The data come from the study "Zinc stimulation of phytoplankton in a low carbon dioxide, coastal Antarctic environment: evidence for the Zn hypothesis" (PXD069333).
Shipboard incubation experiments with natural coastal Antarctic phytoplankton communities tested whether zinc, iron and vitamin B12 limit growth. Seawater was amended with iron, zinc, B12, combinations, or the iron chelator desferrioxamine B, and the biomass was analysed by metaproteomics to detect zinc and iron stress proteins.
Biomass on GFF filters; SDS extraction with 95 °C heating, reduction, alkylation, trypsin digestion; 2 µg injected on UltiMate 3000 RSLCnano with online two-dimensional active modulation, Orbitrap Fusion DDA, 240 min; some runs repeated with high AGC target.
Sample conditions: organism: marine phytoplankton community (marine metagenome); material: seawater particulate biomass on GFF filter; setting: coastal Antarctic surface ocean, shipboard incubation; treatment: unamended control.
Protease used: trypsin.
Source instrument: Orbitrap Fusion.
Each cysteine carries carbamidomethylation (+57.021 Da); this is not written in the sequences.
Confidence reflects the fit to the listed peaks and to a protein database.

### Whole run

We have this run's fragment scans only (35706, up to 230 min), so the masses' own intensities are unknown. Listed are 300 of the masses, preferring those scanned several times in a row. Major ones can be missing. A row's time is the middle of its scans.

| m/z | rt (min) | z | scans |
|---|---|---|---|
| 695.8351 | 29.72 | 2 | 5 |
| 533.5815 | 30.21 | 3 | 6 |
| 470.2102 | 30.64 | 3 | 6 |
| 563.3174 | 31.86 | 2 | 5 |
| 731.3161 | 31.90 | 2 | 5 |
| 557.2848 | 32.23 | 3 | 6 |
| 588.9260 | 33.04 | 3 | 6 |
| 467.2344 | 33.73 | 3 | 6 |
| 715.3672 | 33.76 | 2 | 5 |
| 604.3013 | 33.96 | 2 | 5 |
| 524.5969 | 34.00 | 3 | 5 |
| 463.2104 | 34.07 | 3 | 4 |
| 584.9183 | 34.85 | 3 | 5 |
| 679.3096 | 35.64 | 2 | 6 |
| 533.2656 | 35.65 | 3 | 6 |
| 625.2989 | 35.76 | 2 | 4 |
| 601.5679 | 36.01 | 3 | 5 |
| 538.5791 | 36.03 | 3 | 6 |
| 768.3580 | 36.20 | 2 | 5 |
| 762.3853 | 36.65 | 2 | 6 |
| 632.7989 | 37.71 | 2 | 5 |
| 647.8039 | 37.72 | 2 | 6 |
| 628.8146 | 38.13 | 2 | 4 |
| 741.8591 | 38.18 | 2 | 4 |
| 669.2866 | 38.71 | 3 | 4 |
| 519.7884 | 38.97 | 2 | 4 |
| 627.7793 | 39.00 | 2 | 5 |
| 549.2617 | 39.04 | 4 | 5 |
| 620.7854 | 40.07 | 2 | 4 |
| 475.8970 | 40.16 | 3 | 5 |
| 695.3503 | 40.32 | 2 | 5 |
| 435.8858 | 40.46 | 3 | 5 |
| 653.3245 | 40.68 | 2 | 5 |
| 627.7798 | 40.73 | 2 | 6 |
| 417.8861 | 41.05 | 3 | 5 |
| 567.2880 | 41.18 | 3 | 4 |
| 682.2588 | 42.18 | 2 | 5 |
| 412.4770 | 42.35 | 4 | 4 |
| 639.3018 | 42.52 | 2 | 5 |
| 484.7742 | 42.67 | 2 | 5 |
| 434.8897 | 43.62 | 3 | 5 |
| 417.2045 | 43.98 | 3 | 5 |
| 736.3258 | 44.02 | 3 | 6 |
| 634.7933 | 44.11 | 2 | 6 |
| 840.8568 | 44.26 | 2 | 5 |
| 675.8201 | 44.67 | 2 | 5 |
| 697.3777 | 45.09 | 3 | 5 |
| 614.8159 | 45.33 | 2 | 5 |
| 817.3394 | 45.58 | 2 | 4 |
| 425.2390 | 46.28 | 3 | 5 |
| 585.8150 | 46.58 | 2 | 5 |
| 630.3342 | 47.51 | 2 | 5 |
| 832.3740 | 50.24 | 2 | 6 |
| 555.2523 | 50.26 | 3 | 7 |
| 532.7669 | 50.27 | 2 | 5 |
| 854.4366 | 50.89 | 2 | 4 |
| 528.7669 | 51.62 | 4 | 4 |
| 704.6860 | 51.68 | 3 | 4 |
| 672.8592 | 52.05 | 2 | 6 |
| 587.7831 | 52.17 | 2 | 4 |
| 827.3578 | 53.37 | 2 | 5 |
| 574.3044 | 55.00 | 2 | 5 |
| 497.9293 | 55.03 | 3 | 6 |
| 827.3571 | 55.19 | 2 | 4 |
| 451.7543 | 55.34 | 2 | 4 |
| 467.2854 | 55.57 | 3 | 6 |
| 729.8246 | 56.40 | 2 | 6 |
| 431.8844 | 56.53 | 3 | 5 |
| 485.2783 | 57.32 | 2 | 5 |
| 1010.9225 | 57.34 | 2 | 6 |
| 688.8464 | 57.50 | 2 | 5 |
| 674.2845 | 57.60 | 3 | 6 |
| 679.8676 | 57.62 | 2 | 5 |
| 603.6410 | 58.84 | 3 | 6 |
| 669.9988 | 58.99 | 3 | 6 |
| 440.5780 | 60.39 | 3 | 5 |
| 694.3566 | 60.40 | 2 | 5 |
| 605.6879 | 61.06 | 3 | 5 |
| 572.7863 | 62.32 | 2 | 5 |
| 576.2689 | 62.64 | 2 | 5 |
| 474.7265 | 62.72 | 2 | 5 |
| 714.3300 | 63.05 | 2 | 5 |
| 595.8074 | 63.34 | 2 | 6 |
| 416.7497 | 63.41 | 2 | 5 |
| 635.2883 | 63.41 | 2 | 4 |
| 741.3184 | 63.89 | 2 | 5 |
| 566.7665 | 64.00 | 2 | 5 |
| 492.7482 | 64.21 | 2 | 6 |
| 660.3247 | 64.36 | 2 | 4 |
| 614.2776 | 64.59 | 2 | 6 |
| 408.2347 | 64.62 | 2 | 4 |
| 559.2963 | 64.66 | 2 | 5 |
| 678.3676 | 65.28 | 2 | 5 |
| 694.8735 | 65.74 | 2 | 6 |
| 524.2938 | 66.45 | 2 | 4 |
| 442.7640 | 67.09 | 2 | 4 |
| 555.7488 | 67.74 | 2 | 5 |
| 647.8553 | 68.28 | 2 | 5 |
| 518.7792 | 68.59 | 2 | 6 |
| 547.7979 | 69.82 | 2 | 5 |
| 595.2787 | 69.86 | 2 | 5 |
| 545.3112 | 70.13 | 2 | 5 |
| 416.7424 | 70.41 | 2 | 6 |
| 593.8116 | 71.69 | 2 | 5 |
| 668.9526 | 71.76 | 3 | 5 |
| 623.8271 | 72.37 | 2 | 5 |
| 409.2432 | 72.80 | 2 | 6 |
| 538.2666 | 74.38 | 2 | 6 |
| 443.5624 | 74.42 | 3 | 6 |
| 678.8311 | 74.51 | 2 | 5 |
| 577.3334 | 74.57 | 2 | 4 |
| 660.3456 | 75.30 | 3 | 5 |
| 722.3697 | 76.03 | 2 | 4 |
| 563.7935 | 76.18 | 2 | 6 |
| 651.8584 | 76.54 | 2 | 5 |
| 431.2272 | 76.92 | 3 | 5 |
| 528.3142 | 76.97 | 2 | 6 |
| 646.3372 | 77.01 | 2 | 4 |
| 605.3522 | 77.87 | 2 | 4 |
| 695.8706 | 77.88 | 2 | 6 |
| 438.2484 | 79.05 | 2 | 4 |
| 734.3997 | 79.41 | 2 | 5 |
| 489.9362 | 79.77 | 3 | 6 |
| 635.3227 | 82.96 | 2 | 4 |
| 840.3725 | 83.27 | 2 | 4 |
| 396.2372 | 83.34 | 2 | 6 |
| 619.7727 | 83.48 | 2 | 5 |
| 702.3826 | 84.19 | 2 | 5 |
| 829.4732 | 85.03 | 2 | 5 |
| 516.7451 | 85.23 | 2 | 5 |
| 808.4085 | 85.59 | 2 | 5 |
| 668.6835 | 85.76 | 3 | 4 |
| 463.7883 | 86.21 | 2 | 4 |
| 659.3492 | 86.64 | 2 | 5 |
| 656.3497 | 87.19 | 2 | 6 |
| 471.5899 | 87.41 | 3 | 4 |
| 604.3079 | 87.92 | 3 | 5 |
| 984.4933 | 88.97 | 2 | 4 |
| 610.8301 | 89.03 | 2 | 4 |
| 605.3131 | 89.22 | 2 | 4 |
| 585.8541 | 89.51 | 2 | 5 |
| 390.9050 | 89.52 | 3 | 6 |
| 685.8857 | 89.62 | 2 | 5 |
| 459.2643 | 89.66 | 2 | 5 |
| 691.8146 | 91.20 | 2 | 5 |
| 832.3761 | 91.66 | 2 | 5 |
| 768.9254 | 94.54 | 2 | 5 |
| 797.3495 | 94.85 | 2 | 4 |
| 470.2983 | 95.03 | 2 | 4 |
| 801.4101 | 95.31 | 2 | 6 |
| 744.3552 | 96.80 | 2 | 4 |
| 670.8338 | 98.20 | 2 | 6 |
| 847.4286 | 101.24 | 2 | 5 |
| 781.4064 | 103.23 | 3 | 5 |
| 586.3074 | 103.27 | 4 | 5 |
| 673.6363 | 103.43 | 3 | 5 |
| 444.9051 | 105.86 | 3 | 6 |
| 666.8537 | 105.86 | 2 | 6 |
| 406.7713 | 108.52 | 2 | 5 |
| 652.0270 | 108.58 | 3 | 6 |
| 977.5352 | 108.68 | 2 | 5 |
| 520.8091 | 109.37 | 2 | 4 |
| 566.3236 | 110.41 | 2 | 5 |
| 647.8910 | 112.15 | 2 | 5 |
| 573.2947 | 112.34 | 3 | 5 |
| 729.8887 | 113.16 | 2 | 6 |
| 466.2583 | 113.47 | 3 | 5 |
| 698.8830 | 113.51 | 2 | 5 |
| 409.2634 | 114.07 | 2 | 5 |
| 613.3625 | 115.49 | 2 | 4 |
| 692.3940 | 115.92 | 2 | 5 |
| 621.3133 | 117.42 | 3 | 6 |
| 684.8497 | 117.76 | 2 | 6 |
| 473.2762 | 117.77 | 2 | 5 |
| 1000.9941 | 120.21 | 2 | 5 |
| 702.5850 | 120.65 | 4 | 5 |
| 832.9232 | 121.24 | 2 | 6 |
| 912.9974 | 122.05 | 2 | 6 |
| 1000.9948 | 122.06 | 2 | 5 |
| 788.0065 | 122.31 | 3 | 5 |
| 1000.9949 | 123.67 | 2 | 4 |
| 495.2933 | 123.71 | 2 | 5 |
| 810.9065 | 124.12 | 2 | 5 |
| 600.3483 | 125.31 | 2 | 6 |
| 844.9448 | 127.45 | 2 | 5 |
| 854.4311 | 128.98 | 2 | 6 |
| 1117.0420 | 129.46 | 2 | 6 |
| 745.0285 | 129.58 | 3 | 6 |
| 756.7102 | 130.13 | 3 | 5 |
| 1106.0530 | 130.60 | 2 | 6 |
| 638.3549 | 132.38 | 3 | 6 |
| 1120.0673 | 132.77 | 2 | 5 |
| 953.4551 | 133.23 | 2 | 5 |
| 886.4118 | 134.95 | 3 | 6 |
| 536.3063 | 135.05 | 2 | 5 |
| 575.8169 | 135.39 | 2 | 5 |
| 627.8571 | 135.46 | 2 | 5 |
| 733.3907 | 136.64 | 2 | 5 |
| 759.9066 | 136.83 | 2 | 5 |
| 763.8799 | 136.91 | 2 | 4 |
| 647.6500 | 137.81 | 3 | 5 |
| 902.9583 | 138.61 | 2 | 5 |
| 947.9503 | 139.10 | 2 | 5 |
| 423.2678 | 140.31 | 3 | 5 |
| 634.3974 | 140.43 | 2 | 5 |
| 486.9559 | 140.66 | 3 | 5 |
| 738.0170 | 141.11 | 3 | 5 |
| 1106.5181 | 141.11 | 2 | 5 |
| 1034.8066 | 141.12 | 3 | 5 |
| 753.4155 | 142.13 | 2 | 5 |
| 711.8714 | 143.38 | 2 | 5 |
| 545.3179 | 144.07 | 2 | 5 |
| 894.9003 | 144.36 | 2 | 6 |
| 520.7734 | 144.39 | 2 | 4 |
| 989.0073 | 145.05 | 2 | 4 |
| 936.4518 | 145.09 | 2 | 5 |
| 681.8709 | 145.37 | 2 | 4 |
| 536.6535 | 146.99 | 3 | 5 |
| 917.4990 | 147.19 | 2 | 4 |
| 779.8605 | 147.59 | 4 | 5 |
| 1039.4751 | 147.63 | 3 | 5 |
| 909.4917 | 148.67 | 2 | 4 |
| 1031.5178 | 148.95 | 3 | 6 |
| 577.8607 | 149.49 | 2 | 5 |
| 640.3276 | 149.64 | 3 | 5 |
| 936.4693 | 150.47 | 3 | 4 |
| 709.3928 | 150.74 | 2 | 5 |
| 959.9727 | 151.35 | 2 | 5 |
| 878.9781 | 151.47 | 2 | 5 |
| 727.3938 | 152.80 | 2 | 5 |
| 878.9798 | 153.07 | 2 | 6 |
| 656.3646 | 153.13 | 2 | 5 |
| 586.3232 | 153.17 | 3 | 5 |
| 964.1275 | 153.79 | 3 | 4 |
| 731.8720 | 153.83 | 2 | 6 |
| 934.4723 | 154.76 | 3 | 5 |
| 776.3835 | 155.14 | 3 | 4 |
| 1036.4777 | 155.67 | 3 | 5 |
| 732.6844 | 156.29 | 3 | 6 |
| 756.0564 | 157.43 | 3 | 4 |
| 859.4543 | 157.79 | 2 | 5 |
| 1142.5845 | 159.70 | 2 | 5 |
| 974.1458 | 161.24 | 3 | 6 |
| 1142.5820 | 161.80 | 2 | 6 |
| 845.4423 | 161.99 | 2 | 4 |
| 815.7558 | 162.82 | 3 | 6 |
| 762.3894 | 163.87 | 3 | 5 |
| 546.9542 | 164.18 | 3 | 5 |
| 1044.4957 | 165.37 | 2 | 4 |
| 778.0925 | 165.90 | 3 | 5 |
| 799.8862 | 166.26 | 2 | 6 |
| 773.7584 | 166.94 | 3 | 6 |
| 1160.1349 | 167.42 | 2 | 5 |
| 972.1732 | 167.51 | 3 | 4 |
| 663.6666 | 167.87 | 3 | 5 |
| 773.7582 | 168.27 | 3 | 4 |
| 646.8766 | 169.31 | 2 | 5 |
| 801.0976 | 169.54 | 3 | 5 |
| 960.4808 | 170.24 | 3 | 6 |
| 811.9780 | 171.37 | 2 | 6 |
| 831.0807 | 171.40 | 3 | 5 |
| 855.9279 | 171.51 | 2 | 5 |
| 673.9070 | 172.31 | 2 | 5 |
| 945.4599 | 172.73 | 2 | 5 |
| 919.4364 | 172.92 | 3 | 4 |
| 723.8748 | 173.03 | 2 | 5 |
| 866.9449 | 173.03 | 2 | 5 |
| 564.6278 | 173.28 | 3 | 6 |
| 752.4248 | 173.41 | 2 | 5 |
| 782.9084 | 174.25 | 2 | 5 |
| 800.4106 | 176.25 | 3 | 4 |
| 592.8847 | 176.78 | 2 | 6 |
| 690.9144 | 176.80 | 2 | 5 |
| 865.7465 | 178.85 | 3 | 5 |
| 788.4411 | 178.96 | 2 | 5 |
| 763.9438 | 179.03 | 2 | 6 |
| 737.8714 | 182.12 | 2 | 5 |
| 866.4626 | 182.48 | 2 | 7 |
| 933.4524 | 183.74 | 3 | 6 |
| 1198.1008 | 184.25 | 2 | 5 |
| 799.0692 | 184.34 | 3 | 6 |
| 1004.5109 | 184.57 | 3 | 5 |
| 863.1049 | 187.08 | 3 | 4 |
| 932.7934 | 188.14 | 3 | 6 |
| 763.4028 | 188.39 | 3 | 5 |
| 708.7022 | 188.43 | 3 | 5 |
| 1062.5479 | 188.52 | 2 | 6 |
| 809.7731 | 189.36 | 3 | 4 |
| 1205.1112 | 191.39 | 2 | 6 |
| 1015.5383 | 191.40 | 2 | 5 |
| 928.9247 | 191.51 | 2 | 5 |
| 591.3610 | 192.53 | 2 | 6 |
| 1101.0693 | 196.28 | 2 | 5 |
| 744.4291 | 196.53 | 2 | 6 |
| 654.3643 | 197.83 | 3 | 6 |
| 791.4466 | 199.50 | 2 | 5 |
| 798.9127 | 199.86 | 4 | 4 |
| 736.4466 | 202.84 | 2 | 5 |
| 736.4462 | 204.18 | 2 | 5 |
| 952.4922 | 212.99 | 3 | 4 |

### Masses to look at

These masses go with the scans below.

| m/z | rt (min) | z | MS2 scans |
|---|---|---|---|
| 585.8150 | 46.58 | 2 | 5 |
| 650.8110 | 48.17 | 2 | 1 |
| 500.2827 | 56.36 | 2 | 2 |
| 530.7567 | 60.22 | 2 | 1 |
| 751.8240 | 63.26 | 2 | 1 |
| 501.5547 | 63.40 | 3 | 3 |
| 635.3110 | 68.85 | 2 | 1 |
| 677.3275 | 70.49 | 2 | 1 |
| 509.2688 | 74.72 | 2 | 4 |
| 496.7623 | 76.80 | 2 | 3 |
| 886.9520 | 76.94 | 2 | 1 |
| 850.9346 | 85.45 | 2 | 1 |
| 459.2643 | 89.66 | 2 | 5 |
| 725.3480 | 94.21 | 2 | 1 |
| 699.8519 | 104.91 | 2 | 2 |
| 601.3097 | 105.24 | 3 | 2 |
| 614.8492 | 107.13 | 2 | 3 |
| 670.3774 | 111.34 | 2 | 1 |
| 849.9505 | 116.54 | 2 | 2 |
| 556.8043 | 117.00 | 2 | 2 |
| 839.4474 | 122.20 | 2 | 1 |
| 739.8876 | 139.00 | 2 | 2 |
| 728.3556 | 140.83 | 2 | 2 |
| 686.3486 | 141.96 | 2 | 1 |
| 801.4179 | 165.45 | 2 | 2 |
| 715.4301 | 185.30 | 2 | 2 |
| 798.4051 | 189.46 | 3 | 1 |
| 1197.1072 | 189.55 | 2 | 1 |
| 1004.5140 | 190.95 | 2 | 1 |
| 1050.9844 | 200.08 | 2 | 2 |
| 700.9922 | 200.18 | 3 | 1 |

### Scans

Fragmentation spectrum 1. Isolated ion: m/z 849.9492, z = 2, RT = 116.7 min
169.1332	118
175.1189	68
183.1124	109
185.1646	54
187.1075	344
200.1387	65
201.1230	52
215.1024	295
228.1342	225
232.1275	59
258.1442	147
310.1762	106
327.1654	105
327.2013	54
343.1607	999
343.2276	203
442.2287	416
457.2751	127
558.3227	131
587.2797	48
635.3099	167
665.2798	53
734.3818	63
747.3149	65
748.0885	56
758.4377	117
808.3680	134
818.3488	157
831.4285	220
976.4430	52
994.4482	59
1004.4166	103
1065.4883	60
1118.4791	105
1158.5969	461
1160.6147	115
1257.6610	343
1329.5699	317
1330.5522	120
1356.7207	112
Identified fragments:
457.2751 y4
558.3227 y5 +T
758.4377 y7 +TV
1158.5969 y11
1257.6610 y12 +V
1356.7207 y13 +V
215.1024 b2 +DV
343.1607 b3 +Q
442.2287 b4 +V
734.3818 y14-17^2
187.1075 a2
183.1124 int(TV-18)
200.1387 int(VQ-28)
201.1230 int(TV)
228.1342 int(VQ)
327.2013 int(VQV)
Candidate sequences:
  DVQVVGDDLTVTNPVK (0.99)

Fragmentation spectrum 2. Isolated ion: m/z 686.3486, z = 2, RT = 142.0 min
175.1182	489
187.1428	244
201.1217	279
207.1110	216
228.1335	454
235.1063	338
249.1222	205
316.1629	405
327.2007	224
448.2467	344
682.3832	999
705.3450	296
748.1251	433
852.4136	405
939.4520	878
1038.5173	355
Identified fragments:
175.1182 y1 +R
448.2467 y4 +ATT
705.3450 y7 +AAD
852.4136 y8 +F
939.4520 y9 +S
1038.5173 y10 +V
235.1063 b2 +FS
316.1629 b3-18
207.1110 a2
Candidate sequences:
  FSVVSFAADATTR (0.99)

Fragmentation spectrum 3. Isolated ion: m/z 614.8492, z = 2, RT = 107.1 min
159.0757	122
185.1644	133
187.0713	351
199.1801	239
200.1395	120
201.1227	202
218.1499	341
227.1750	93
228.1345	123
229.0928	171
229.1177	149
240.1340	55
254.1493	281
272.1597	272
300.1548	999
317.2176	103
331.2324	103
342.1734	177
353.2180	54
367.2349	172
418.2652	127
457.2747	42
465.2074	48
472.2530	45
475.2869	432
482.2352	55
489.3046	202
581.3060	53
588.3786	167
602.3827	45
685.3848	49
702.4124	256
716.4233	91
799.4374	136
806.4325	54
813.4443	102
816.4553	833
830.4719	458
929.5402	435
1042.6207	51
Identified fragments:
218.1499 y2 +AK
317.2176 y3 +V
418.2652 y4 +T
475.2869 y5 +G
702.4124 y7 +NL
816.4553 y8 +N
929.5402 y9 +I
1042.6207 y10 +L
187.0713 b2 +AD
300.1548 b3 +L
200.1395 y2-18
201.1227 y2-17
457.2747 y5-18
685.3848 y7-17
159.0757 a2
272.1597 a3
199.1801 int(LI-28)
227.1750 int(LI)
228.1345 int(IN)
229.0928 int(NN)
229.1177 int(DL)
Candidate sequences:
  ADLINNLGTVAK (0.85)
  ADLINNLGSIAK (0.05)

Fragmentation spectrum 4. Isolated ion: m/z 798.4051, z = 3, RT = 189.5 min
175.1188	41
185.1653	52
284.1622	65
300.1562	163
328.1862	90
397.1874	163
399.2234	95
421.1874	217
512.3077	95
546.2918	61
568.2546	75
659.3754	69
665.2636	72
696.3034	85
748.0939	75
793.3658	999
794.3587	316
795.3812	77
Identified fragments:
421.1874 y4
568.2546 y5 +F
793.3658 y8 +PGA
397.1874 y8^2
328.1862 b3 +VID
399.2234 b4 +A
512.3077 b5 +L
659.3754 b6 +F
185.1653 a2
284.1622 int(PSV)
300.1562 int(IDA)
Candidate sequences:
  VIDALFPSVLGGTCAVPGAFGCGK (0.90)

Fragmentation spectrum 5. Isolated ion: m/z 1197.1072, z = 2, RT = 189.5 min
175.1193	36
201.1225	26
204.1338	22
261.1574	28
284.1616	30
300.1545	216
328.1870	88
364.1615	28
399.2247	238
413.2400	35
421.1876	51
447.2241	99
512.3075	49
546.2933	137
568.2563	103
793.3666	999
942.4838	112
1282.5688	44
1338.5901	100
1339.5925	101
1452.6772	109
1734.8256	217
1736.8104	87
Same neutral mass as scan 4, at another charge and at about the same time. The peaks in common include that scan's b3, b4, b5, y4, y5 and y8.
Identified fragments:
204.1338 y2 +GK
364.1615 y3 +C
421.1876 y4 +G
568.2563 y5 +F
793.3666 y8 +PGA
1338.5901 y14
1734.8256 y18
328.1870 b3 +VID
399.2247 b4 +A
512.3075 b5 +L
261.1574 int(LF)
284.1616 int(PSV)
300.1545 int(IDA)
413.2400 int(IDAL)
447.2241 int(DALF)
1339.5925 y14+i
Candidate sequences:
  VIDALFPSVLGGTCAVPGAFGCGK (0.90)

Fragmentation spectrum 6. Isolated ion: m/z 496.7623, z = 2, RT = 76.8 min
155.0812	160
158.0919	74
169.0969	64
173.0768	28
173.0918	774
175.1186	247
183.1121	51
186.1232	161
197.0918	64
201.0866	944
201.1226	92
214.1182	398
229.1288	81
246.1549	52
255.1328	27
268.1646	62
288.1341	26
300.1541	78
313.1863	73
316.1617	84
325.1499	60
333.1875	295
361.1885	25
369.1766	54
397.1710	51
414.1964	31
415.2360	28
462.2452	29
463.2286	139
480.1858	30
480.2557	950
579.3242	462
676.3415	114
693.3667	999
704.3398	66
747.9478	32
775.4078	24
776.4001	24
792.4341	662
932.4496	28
Identified fragments:
175.1186 y1 +R
246.1549 y2 +A
333.1875 y3 +S
480.2557 y4 +F
579.3242 y5 +V
693.3667 y6 +N
792.4341 y7 +V
201.0866 b2 +EA
300.1541 b3 +V
414.1964 b4 +N
158.0919 y1-17
229.1288 y2-17
316.1617 y3-17
462.2452 y4-18
463.2286 y4-17
676.3415 y6-17
775.4078 y7-17
397.1710 b4-17
173.0918 a2
186.1232 int(VN-28)
214.1182 int(VN)
313.1863 int(VNV)
361.1885 int(NVF)
Candidate sequences:
  EAVNVFSAR (0.99)

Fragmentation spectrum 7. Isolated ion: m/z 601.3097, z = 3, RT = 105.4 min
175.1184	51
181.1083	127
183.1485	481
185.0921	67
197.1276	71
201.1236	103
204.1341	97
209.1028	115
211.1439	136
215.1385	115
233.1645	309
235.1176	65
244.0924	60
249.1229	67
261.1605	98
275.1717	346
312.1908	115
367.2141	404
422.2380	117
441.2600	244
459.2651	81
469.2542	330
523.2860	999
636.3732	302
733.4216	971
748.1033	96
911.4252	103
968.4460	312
Identified fragments:
204.1341 y2 +GK
275.1717 y3 +A
422.2380 y4 +F
523.2860 y5 +T
636.3732 y6 +I
733.4216 y7 +P
367.2141 y7^2
261.1605 b2 +LF
469.2542 b4 +AH
911.4252 b8
968.4460 b9 +G
233.1645 a2
441.2600 a4
181.1083 int(AH-28)
183.1485 int(PI-28)
185.0921 int(PS)
197.1276 int(IT-18)
209.1028 int(AH)
211.1439 int(PI)
215.1385 int(IT)
235.1176 int(HP)
249.1229 int(TF)
312.1908 int(TPI)
Candidate sequences:
  LFAHPSEEGTPITFAGK (0.99)

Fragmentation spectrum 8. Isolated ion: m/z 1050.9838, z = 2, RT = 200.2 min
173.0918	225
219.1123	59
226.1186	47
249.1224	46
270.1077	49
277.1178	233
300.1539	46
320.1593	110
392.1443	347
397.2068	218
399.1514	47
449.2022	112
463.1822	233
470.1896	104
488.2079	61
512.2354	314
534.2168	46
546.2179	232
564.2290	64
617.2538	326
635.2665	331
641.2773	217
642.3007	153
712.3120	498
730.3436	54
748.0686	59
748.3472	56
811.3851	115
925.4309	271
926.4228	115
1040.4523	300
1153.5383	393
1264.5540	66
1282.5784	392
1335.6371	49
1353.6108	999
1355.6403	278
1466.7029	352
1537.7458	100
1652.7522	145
Identified fragments:
397.2068 y3 +SYK
512.2354 y4 +D
641.2773 y5 +E
712.3120 y6 +A
811.3851 y7 +V
925.4309 y8 +N
1040.4523 y9 +D
1153.5383 y10 +L
1282.5784 y11 +E
1353.6108 y12 +A
1466.7029 y13 +I
1537.7458 y14 +A
1652.7522 y15 +D
173.0918 b2 +TA
320.1593 b3 +F
449.2022 b4 +E
564.2290 b5 +D
635.2665 b6 +A
748.3472 b7 +I
1264.5540 y11-18
546.2179 b5-18
617.2538 b6-18
730.3436 b7-18
219.1123 int(AF)
249.1224 int(FE-28)
277.1178 int(FE)
300.1539 int(DAI)
392.1443 int(FED)
463.1822 int(AFED)
Candidate sequences:
  TAFEDAIAELDNVAEDSYK (0.99)

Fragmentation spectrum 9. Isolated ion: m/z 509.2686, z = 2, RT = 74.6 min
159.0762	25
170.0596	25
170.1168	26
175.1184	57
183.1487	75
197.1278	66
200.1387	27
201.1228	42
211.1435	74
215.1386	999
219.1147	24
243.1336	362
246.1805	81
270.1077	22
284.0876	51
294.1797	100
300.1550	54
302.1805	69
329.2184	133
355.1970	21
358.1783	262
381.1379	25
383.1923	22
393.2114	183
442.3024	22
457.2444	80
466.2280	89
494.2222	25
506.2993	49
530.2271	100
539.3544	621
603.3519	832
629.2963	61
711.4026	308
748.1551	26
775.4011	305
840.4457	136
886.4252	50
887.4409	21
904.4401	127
Identified fragments:
246.1805 y2 +VK
393.2114 y3 +M(+15.99)
506.2993 y4 +L
603.3519 y5 +P
302.1805 y5^2
775.4011 y7 +GD
904.4401 y8 +E
243.1336 b2 +LE
300.1550 b3 +G
329.2184 y3-64
442.3024 y4-64
539.3544 y5-64
711.4026 y7-64
840.4457 y8-64
886.4252 y8-18
494.2222 b5-18
215.1386 a2
183.1487 int(PL-28)
211.1435 int(PL)
270.1077 int(GDP)
358.1783 int(PLM(+15.99))
383.1923 int(GDPL)
457.2444 int(PLM(+15.99)V)
Candidate sequences:
  LEGDPLM(+15.99)VK (0.99)

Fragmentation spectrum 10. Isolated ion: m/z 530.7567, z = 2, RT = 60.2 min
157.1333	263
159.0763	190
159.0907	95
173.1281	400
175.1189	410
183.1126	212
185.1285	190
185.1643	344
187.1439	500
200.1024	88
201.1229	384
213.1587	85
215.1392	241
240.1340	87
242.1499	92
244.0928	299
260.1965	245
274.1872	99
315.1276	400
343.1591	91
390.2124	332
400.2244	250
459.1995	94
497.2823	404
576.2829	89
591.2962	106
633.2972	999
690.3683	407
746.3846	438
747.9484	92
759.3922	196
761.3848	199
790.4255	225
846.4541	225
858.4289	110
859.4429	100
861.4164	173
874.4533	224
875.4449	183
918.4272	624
Identified fragments:
390.2124 y3 +GWK
576.2829 y5 +GE
633.2972 y6 +G
746.3846 y7 +I
861.4164 y8 +D
918.4272 y9 +G
200.1024 b3 +AAG
315.1276 b4 +D
244.0928 int(AGD)
343.1591 int(GDIG)
159.0907 immonium W
Candidate sequences:
  AAGDIGGEGWK (0.98)

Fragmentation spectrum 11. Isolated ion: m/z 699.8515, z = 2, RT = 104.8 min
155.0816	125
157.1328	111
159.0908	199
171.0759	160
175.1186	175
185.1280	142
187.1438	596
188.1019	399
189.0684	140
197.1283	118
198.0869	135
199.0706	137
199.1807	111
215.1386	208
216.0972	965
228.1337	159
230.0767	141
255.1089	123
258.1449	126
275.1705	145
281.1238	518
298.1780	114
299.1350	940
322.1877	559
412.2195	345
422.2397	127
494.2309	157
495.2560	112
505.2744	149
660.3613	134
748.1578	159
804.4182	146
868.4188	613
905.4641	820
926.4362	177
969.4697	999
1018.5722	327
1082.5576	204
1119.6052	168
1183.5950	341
Identified fragments:
275.1705 y2 +QK
422.2397 y3 +F
868.4188 y7
969.4697 y8 +T
1082.5576 y9 +I
1183.5950 y10 +T
216.0972 b2 +NT
258.1449 y2-17
505.2744 y4-64
804.4182 y7-64
905.4641 y8-64
1119.6052 y10-64
198.0869 b2-18
199.0706 b2-17
299.1350 b3-18
412.2195 b4-18
188.1019 a2
187.1438 int(TI-28)
197.1283 int(TI-18)
215.1386 int(TI)
Candidate sequences:
  NTTITGLEM(+15.99)FQK (0.99)

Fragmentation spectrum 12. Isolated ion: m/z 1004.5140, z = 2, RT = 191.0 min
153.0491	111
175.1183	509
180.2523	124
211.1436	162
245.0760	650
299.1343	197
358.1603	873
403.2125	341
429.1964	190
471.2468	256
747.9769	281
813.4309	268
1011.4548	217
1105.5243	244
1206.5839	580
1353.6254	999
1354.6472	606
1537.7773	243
Identified fragments:
175.1183 y1 +R
403.2125 y3 +PM
1105.5243 y10
1206.5839 y11 +T
1353.6254 y12 +F
1537.7773 y14 +AI
245.0760 b2 +DE
358.1603 b3 +L
471.2468 b4 +I
Candidate sequences:
  DELIAIFTANSTSLEPMR (0.90)

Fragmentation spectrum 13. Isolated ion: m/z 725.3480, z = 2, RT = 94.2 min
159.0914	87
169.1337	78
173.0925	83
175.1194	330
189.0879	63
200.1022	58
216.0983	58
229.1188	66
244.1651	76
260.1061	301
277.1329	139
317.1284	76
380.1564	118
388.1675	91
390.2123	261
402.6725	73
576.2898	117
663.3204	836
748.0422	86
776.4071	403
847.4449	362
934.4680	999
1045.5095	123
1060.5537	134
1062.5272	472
Identified fragments:
175.1194 y1 +R
390.2123 y4 +GTG
576.2898 y5 +W
663.3204 y6 +S
776.4071 y7 +I
847.4449 y8 +A
934.4680 y9 +S
1062.5272 y10 +Q
260.1061 b3 +AGM
388.1675 b4 +Q
1045.5095 y10-17
216.0983 int(QS)
317.1284 int(GMQ)
159.0914 immonium W
Candidate sequences:
  AGMQQSAISWGTGR (0.99)

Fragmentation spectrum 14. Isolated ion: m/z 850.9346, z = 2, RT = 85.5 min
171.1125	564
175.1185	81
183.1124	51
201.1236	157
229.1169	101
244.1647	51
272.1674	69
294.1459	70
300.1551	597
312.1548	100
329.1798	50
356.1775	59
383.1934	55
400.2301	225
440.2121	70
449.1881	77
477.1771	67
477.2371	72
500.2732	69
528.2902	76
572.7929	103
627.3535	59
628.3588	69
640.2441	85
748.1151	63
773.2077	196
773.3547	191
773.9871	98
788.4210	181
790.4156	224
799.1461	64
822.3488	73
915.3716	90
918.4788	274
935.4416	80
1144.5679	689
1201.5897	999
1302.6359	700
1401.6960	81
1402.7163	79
Identified fragments:
175.1185 y1 +R
272.1674 y2 +P
400.2301 y4 +AG
1144.5679 y10
572.7929 y10^2
1201.5897 y11 +G
1401.6960 y13 +LS
300.1551 b3 +AEV
500.2732 b5 +LS
183.1124 int(LS-18)
201.1236 int(LS)
229.1169 int(EV)
329.1798 int(GKE(+14.02))
Candidate sequences:
  AEVLSGKE(+14.02)SAWEAGPR (0.15)
  AEVLSGKESAWE(+14.02)AGPR (0.15)
  AEVLSGK(+14.02)ESAWEAGPR (0.10)

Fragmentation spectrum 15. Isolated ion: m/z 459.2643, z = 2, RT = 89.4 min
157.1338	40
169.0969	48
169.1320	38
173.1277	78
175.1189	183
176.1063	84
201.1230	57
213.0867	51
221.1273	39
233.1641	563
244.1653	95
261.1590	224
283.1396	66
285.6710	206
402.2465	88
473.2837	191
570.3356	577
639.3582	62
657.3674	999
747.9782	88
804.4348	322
Identified fragments:
175.1189 y1 +R
402.2465 y3 +NL
473.2837 y4 +A
570.3356 y5 +P
285.6710 y5^2
657.3674 y6 +S
804.4348 y7 +F
261.1590 b2 +IF
639.3582 y6-18
233.1641 a2
169.0969 int(PA)
283.1396 int(PAN)
Candidate sequences:
  IFSPANLR (0.99)

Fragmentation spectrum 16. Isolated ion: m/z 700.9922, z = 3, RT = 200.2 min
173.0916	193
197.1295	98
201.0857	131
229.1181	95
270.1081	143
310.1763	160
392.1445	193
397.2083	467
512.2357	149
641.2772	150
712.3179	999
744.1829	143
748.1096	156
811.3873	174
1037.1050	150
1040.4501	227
Same neutral mass as scan 8, at another charge and at about the same time. Recurring here: that scan's b2, y3, y4, y5, y6, y7 and y9.
Identified fragments:
310.1763 y2 +YK
397.2083 y3 +S
512.2357 y4 +D
641.2772 y5 +E
712.3179 y6 +A
811.3873 y7 +V
1040.4501 y9 +DN
173.0916 b2 +TA
201.0857 int(AE)
229.1181 int(LD)
392.1445 int(FED)
Candidate sequences:
  TAFEDAIAELDNVAEDSYK (0.90)

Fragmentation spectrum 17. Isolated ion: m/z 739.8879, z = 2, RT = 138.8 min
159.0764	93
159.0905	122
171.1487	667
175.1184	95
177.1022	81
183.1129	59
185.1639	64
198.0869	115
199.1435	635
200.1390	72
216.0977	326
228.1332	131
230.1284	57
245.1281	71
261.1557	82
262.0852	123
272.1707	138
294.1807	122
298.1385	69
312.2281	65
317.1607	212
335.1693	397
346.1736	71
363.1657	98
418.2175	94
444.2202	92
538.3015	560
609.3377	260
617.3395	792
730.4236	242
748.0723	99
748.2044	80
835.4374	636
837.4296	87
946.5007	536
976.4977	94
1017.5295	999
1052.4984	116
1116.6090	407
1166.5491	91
Identified fragments:
175.1184 y1 +R
272.1707 y2 +P
617.3395 y5 +PFT
730.4236 y6 +I
946.5007 y8 +SE
1017.5295 y9 +A
1116.6090 y10 +V
159.0764 b2 +GT
216.0977 b3 +G
363.1657 b4 +F
198.0869 b3-18
444.2202 b5-18
335.1693 a4
245.1281 int(PF)
346.1736 int(PFT)
Candidate sequences:
  GTGFVASEIPFTPR (0.99)

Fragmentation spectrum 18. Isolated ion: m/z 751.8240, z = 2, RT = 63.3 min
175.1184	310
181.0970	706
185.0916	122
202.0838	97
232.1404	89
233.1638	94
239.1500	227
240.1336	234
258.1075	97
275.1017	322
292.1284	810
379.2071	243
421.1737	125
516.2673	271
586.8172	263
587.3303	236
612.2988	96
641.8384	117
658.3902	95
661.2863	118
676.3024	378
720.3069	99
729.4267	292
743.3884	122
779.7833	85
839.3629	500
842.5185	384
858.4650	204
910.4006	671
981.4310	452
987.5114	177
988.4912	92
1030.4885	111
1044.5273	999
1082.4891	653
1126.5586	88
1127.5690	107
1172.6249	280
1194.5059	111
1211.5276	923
Identified fragments:
175.1184 y1 +R
232.1404 y2 +G
379.2071 y3 +F
516.2673 y4 +H
676.3024 y5 +C
839.3629 y6 +Y
910.4006 y7 +A
981.4310 y8 +A
1082.4891 y9 +T
1211.5276 y10 +E
292.1284 b2 +YQ
421.1737 b3 +E
1194.5059 y10-17
661.2863 y11-18^2
275.1017 b2-17
258.1075 int(QE)
Candidate sequences:
  YQETAAYCHFGR (0.90)

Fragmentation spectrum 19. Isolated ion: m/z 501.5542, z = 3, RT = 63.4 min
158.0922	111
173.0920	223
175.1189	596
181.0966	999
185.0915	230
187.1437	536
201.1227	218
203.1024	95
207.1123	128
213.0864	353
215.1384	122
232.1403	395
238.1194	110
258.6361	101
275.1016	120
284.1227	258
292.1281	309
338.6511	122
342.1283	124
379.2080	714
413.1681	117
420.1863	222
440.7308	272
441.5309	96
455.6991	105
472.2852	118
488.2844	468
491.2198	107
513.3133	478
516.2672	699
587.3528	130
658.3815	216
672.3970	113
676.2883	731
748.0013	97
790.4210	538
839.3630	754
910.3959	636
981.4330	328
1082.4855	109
Same neutral mass as scan 18, at another charge and at about the same time. The peaks in common include scan 18's y2, y3, y4, y5, y6, y7, y8 and y9.
Identified fragments:
175.1189 y1 +R
232.1403 y2 +G
379.2080 y3 +F
516.2672 y4 +H
258.6361 y4^2
676.2883 y5 +C
338.6511 y5^2
839.3630 y6 +Y
420.1863 y6^2
910.3959 y7 +A
455.6991 y7^2
981.4330 y8 +A
491.2198 y8^2
1082.4855 y9 +T
292.1281 b2 +YQ
158.0922 y1-17
275.1016 b2-17
173.0920 int(TA)
Candidate sequences:
  YQETAAYCHFGR (0.99)

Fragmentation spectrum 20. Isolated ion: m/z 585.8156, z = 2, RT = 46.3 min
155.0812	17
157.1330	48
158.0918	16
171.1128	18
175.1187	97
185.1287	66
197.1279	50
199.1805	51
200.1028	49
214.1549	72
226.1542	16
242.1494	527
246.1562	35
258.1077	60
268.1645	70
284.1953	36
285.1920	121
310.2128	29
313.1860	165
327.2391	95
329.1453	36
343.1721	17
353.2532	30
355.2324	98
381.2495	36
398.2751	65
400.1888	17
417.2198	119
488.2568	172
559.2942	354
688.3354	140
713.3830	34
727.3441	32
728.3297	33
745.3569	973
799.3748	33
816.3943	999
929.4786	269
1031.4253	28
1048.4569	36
Identified fragments:
175.1187 y1 +R
246.1562 y2 +A
745.3569 y8
816.3943 y9 +A
929.4786 y10 +L
242.1494 b2 +QL
355.2324 b3 +L
158.0918 y1-17
343.1721 y3-17
727.3441 y8-18
728.3297 y8-17
799.3748 y9-17
400.1888 y9-17^2
214.1549 a2
327.2391 a3
157.1330 int(LA-28)
185.1287 int(LA)
200.1028 int(AAG)
258.1077 int(ADA)
313.1860 int(LAAG)
Candidate sequences:
  QLLAAGADANAR (0.85)

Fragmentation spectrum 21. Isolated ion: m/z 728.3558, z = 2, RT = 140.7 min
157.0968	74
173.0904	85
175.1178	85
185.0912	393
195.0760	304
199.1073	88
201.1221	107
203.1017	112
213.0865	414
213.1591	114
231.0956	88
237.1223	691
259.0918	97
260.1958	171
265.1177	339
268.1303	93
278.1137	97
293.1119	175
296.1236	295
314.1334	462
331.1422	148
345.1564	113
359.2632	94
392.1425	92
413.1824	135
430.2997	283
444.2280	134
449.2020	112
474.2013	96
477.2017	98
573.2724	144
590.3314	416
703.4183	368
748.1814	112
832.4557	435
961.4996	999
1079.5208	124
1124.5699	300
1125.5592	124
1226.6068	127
Identified fragments:
260.1958 y2 +IK
359.2632 y3 +V
430.2997 y4 +A
590.3314 y5 +C
703.4183 y6 +I
832.4557 y7 +E
961.4996 y8 +E
1124.5699 y9 +Y
231.0956 b2 +ET
213.0865 b2-18
314.1334 b3-18
477.2017 b4-18
203.1017 a2
213.1591 int(VI)
237.1223 int(TY-28)
259.0918 int(EE)
265.1177 int(TY)
293.1119 int(YE)
331.1422 int(CAV)
345.1564 int(ICA)
444.2280 int(ICAV)
474.2013 int(EICA)
Candidate sequences:
  ETTYEEICAVIK (0.99)

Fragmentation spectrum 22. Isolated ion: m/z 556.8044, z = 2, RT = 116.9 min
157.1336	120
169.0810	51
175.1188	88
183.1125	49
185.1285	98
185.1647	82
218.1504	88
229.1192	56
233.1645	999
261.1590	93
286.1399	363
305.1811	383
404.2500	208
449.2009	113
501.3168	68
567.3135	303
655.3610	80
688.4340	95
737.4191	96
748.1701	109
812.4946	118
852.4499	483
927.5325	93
Identified fragments:
218.1504 y2 +AK
305.1811 y3 +S
404.2500 y4 +V
567.3135 y5 +Y
737.4191 y7 +GI
852.4499 y8 +D
261.1590 b2 +FL
233.1645 a2
229.1192 int(LD)
286.1399 int(LDG)
449.2009 int(DGIY)
Candidate sequences:
  FLDGIYVSAK (0.99)

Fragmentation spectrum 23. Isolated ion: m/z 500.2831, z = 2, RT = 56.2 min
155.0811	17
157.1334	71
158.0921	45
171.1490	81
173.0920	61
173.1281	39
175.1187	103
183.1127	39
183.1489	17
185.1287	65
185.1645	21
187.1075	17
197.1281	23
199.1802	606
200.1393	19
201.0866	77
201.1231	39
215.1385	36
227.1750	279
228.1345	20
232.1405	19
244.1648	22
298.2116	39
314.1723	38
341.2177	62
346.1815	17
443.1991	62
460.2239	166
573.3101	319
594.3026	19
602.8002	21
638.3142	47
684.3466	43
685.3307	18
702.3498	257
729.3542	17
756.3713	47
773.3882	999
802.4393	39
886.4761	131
Identified fragments:
175.1187 y1 +R
232.1405 y2 +G
346.1815 y3 +N
460.2239 y4 +N
573.3101 y5 +I
702.3498 y6 +E
773.3882 y7 +A
886.4761 y8 +L
227.1750 b2 +LL
298.2116 b3 +A
158.0921 y1-17
443.1991 y4-17
684.3466 y6-18
685.3307 y6-17
756.3713 y7-17
199.1802 a2
157.1334 int(LA-28)
173.0920 int(AE-28)
185.1287 int(LA)
200.1393 int(IN-28)
201.0866 int(AE)
228.1345 int(IN)
314.1723 int(LAE)
Candidate sequences:
  LLAEINNGR (0.99)

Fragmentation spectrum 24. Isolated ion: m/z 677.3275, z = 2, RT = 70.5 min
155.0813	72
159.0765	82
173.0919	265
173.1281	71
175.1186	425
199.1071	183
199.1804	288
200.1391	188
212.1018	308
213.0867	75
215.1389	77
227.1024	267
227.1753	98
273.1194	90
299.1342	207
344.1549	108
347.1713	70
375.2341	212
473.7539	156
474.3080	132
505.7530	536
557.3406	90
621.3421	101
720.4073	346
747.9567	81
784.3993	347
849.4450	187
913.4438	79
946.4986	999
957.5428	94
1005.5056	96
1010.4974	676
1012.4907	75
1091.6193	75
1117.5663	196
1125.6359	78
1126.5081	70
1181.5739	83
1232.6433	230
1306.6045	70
Identified fragments:
175.1186 y1 +R
375.2341 y3 +SI
474.3080 y4 +V
621.3421 y5 +M(+15.99)
784.3993 y6 +Y
913.4438 y7 +E
1010.4974 y8 +P
505.7530 y8^2
1181.5739 y10 +GN
173.0919 b2 +AT
344.1549 b4 +GN
557.3406 y5-64
720.4073 y6-64
849.4450 y7-64
946.4986 y8-64
473.7539 y8-64^2
1117.5663 y10-64
155.0813 b2-18
212.1018 b3-18
159.0765 int(TG)
199.1071 int(PE-28)
227.1024 int(PE)
273.1194 int(TGN)
Candidate sequences:
  ATGNPEYM(+15.99)VSIR (0.99)

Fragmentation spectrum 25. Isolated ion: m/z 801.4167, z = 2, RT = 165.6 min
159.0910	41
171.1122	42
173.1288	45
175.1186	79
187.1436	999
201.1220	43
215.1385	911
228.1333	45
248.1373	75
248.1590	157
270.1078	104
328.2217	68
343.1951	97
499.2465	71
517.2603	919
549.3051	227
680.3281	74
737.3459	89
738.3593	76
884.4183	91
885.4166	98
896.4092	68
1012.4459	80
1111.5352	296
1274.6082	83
Identified fragments:
248.1590 y2 +TK
517.2603 y5 +PGD
680.3281 y6 +Y
737.3459 y7 +G
884.4183 y8 +F
499.2465 y9^2 +I
1111.5352 y11 +GG
1274.6082 y12 +Y
215.1385 b2 +TL
328.2217 b3 +L
187.1436 a2
171.1122 int(GI)
228.1333 int(GGI)
270.1078 int(PGD)
885.4166 y8+i
Candidate sequences:
  TLLYGGIFGYPGDTK (0.75)

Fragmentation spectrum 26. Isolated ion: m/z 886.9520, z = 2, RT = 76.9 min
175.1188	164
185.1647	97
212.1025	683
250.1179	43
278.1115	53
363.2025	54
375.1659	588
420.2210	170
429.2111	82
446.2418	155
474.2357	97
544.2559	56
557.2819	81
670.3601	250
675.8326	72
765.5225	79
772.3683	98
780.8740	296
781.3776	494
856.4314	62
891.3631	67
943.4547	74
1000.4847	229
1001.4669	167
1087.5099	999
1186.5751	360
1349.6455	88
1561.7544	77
Identified fragments:
175.1188 y1 +R
363.2025 y3 +ST
420.2210 y4 +G
557.2819 y5 +H
670.3601 y6 +L
856.4314 y8 +AD
943.4547 y9 +S
1000.4847 y10 +G
1087.5099 y11 +S
544.2559 y11^2
1186.5751 y12 +V
1349.6455 y13 +Y
780.8740 y15^2 +PN
772.3683 y15-17^2
185.1647 a2
212.1025 int(PN)
250.1179 int(NY-28)
278.1115 int(NY)
375.1659 int(PNY)
474.2357 int(VPNY)
781.3776 y15^2+i
Candidate sequences:
  LVPNYVSGSADLHGSTR (0.75)

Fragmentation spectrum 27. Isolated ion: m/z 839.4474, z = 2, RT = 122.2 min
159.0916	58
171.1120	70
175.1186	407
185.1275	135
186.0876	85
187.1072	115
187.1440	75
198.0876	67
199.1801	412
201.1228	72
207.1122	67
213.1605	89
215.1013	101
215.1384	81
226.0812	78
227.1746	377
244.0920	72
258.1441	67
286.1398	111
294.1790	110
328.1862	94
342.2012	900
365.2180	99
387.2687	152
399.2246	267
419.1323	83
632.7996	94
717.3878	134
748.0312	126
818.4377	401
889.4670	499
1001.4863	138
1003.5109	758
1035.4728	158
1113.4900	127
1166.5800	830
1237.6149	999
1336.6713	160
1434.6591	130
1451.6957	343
Identified fragments:
175.1186 y1 +R
387.2687 y3 +LV
717.3878 y6 +SNE
818.4377 y7 +T
889.4670 y8 +A
1003.5109 y9 +N
1166.5800 y10 +Y
1237.6149 y11 +A
1336.6713 y12 +V
1451.6957 y13 +D
227.1746 b2 +IL
342.2012 b3 +D
1434.6591 y13-17
199.1801 a2
171.1120 int(VA)
186.0876 int(NA)
187.1072 int(DV-28)
213.1605 int(LV)
215.1013 int(DV)
226.0812 int(NE-18)
244.0920 int(NE)
286.1398 int(DVA)
328.1862 int(LDV)
399.2246 int(LDVA)
Candidate sequences:
  ILDVAYNATSNELVR (0.75)

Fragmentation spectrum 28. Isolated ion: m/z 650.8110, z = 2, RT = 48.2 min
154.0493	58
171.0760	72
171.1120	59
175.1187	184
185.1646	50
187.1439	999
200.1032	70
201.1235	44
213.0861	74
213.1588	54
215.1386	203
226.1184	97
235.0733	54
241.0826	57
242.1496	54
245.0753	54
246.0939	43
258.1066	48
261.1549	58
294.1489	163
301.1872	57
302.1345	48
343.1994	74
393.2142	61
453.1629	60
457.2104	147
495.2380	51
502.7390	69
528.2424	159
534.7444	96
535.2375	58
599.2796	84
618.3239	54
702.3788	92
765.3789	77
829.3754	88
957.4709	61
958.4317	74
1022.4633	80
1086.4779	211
Identified fragments:
294.1489 y2 +M(+15.99)K
457.2104 y3 +Y
528.2424 y4 +A
599.2796 y5 +A
829.3754 y7 +TE
958.4317 y8 +E
1086.4779 y9 +Q
215.1386 b2 +TI
343.1994 b3 +Q
393.2142 y3-64
765.3789 y7-64
534.7444 y9-18^2
535.2375 y9-17^2
187.1439 a2
242.1496 int(IQ)
258.1066 int(QE)
302.1345 int(TEA)
Candidate sequences:
  TIQETEAAYM(+15.99)K (0.99)

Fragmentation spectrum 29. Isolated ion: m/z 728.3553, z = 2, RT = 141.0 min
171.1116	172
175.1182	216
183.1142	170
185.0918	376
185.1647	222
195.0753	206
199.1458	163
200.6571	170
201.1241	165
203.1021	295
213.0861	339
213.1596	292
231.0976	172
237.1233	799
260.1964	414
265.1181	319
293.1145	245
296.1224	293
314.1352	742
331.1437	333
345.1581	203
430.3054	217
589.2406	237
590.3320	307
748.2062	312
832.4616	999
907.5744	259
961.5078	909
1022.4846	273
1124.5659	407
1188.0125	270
The same precursor as scan 21 and at about the same time. The peaks in common include scan 21's b2, y2, y4, y5, y7, y8 and y9.
Identified fragments:
260.1964 y2 +IK
430.3054 y4 +AV
590.3320 y5 +C
832.4616 y7 +EI
961.5078 y8 +E
1124.5659 y9 +Y
231.0976 b2 +ET
213.0861 b2-18
314.1352 b3-18
203.1021 a2
171.1116 int(AV)
185.1647 int(VI-28)
213.1596 int(VI)
237.1233 int(TY-28)
265.1181 int(TY)
293.1145 int(YE)
331.1437 int(CAV)
345.1581 int(ICA)
Candidate sequences:
  ETTYEEICAVIK (0.99)

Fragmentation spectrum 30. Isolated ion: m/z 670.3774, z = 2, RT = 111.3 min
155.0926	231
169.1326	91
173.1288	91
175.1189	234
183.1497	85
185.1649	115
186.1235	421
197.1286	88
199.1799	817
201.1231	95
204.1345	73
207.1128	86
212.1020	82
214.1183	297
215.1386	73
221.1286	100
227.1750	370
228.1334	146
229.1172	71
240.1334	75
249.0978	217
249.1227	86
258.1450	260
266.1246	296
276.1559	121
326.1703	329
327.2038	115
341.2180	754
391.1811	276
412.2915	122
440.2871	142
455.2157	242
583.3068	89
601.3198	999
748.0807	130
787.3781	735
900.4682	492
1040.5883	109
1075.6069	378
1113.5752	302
Identified fragments: nothing assigned
Candidate sequences: unknown

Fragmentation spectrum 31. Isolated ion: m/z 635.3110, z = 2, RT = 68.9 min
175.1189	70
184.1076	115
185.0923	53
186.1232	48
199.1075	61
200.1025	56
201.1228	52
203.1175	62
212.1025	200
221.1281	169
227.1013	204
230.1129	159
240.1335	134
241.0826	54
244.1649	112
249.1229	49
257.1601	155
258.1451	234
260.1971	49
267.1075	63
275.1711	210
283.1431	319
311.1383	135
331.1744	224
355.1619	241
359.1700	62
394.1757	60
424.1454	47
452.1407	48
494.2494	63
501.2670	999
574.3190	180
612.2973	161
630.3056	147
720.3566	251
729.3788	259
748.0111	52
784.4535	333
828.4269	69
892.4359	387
Identified fragments: nothing assigned
Candidate sequences: unidentified

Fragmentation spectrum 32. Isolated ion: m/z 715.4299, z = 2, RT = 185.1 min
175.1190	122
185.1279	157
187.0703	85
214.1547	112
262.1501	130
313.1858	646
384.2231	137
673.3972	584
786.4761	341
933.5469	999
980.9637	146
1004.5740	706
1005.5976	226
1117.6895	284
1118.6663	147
Identified fragments:
175.1190 y1 +R
673.3972 y6
786.4761 y7 +L
933.5469 y8 +F
1004.5740 y9 +A
185.1279 b2 +IA
313.1858 b3 +Q
384.2231 int(AQLA)
Candidate sequences:
  IAQLAFLGQIVTR (0.99)

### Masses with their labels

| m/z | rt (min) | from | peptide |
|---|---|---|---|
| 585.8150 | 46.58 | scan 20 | QLLAAGADANAR |
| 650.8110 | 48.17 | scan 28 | TIQETEAAYM(+15.99)K |
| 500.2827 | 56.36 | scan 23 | LLAEINNGR |
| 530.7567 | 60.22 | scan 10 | AAGDIGGEGWK |
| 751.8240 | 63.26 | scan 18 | YQETAAYCHFGR |
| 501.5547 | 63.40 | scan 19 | YQETAAYCHFGR |
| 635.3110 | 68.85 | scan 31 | unknown |
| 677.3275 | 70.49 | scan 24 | ATGNPEYM(+15.99)VSIR |
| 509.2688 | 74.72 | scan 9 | LEGDPLM(+15.99)VK |
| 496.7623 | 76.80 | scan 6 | EAVNVFSAR |
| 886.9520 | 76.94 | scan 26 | LVPNYVSGSADLHGSTR (uncertain) |
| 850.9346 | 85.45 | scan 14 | AEVLSGKE(+14.02)SAWEAGPR (only a guess) |
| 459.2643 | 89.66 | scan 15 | IFSPANLR |
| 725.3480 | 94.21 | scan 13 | AGMQQSAISWGTGR |
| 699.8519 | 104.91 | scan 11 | NTTITGLEM(+15.99)FQK |
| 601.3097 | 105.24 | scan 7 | LFAHPSEEGTPITFAGK |
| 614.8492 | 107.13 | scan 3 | ADLINNLGTVAK |
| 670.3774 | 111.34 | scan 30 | unknown |
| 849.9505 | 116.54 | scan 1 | DVQVVGDDLTVTNPVK |
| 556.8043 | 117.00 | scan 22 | FLDGIYVSAK |
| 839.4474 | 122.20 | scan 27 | ILDVAYNATSNELVR (uncertain) |
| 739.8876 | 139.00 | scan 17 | GTGFVASEIPFTPR |
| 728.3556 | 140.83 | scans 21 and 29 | ETTYEEICAVIK |
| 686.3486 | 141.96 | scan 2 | FSVVSFAADATTR |
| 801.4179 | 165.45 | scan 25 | TLLYGGIFGYPGDTK (uncertain) |
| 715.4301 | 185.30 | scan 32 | IAQLAFLGQIVTR |
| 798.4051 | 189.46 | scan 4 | VIDALFPSVLGGTCAVPGAFGCGK |
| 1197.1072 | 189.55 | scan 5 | VIDALFPSVLGGTCAVPGAFGCGK |
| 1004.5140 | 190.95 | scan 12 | DELIAIFTANSTSLEPMR |
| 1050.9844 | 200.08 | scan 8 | TAFEDAIAELDNVAEDSYK |
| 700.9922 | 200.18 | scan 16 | TAFEDAIAELDNVAEDSYK |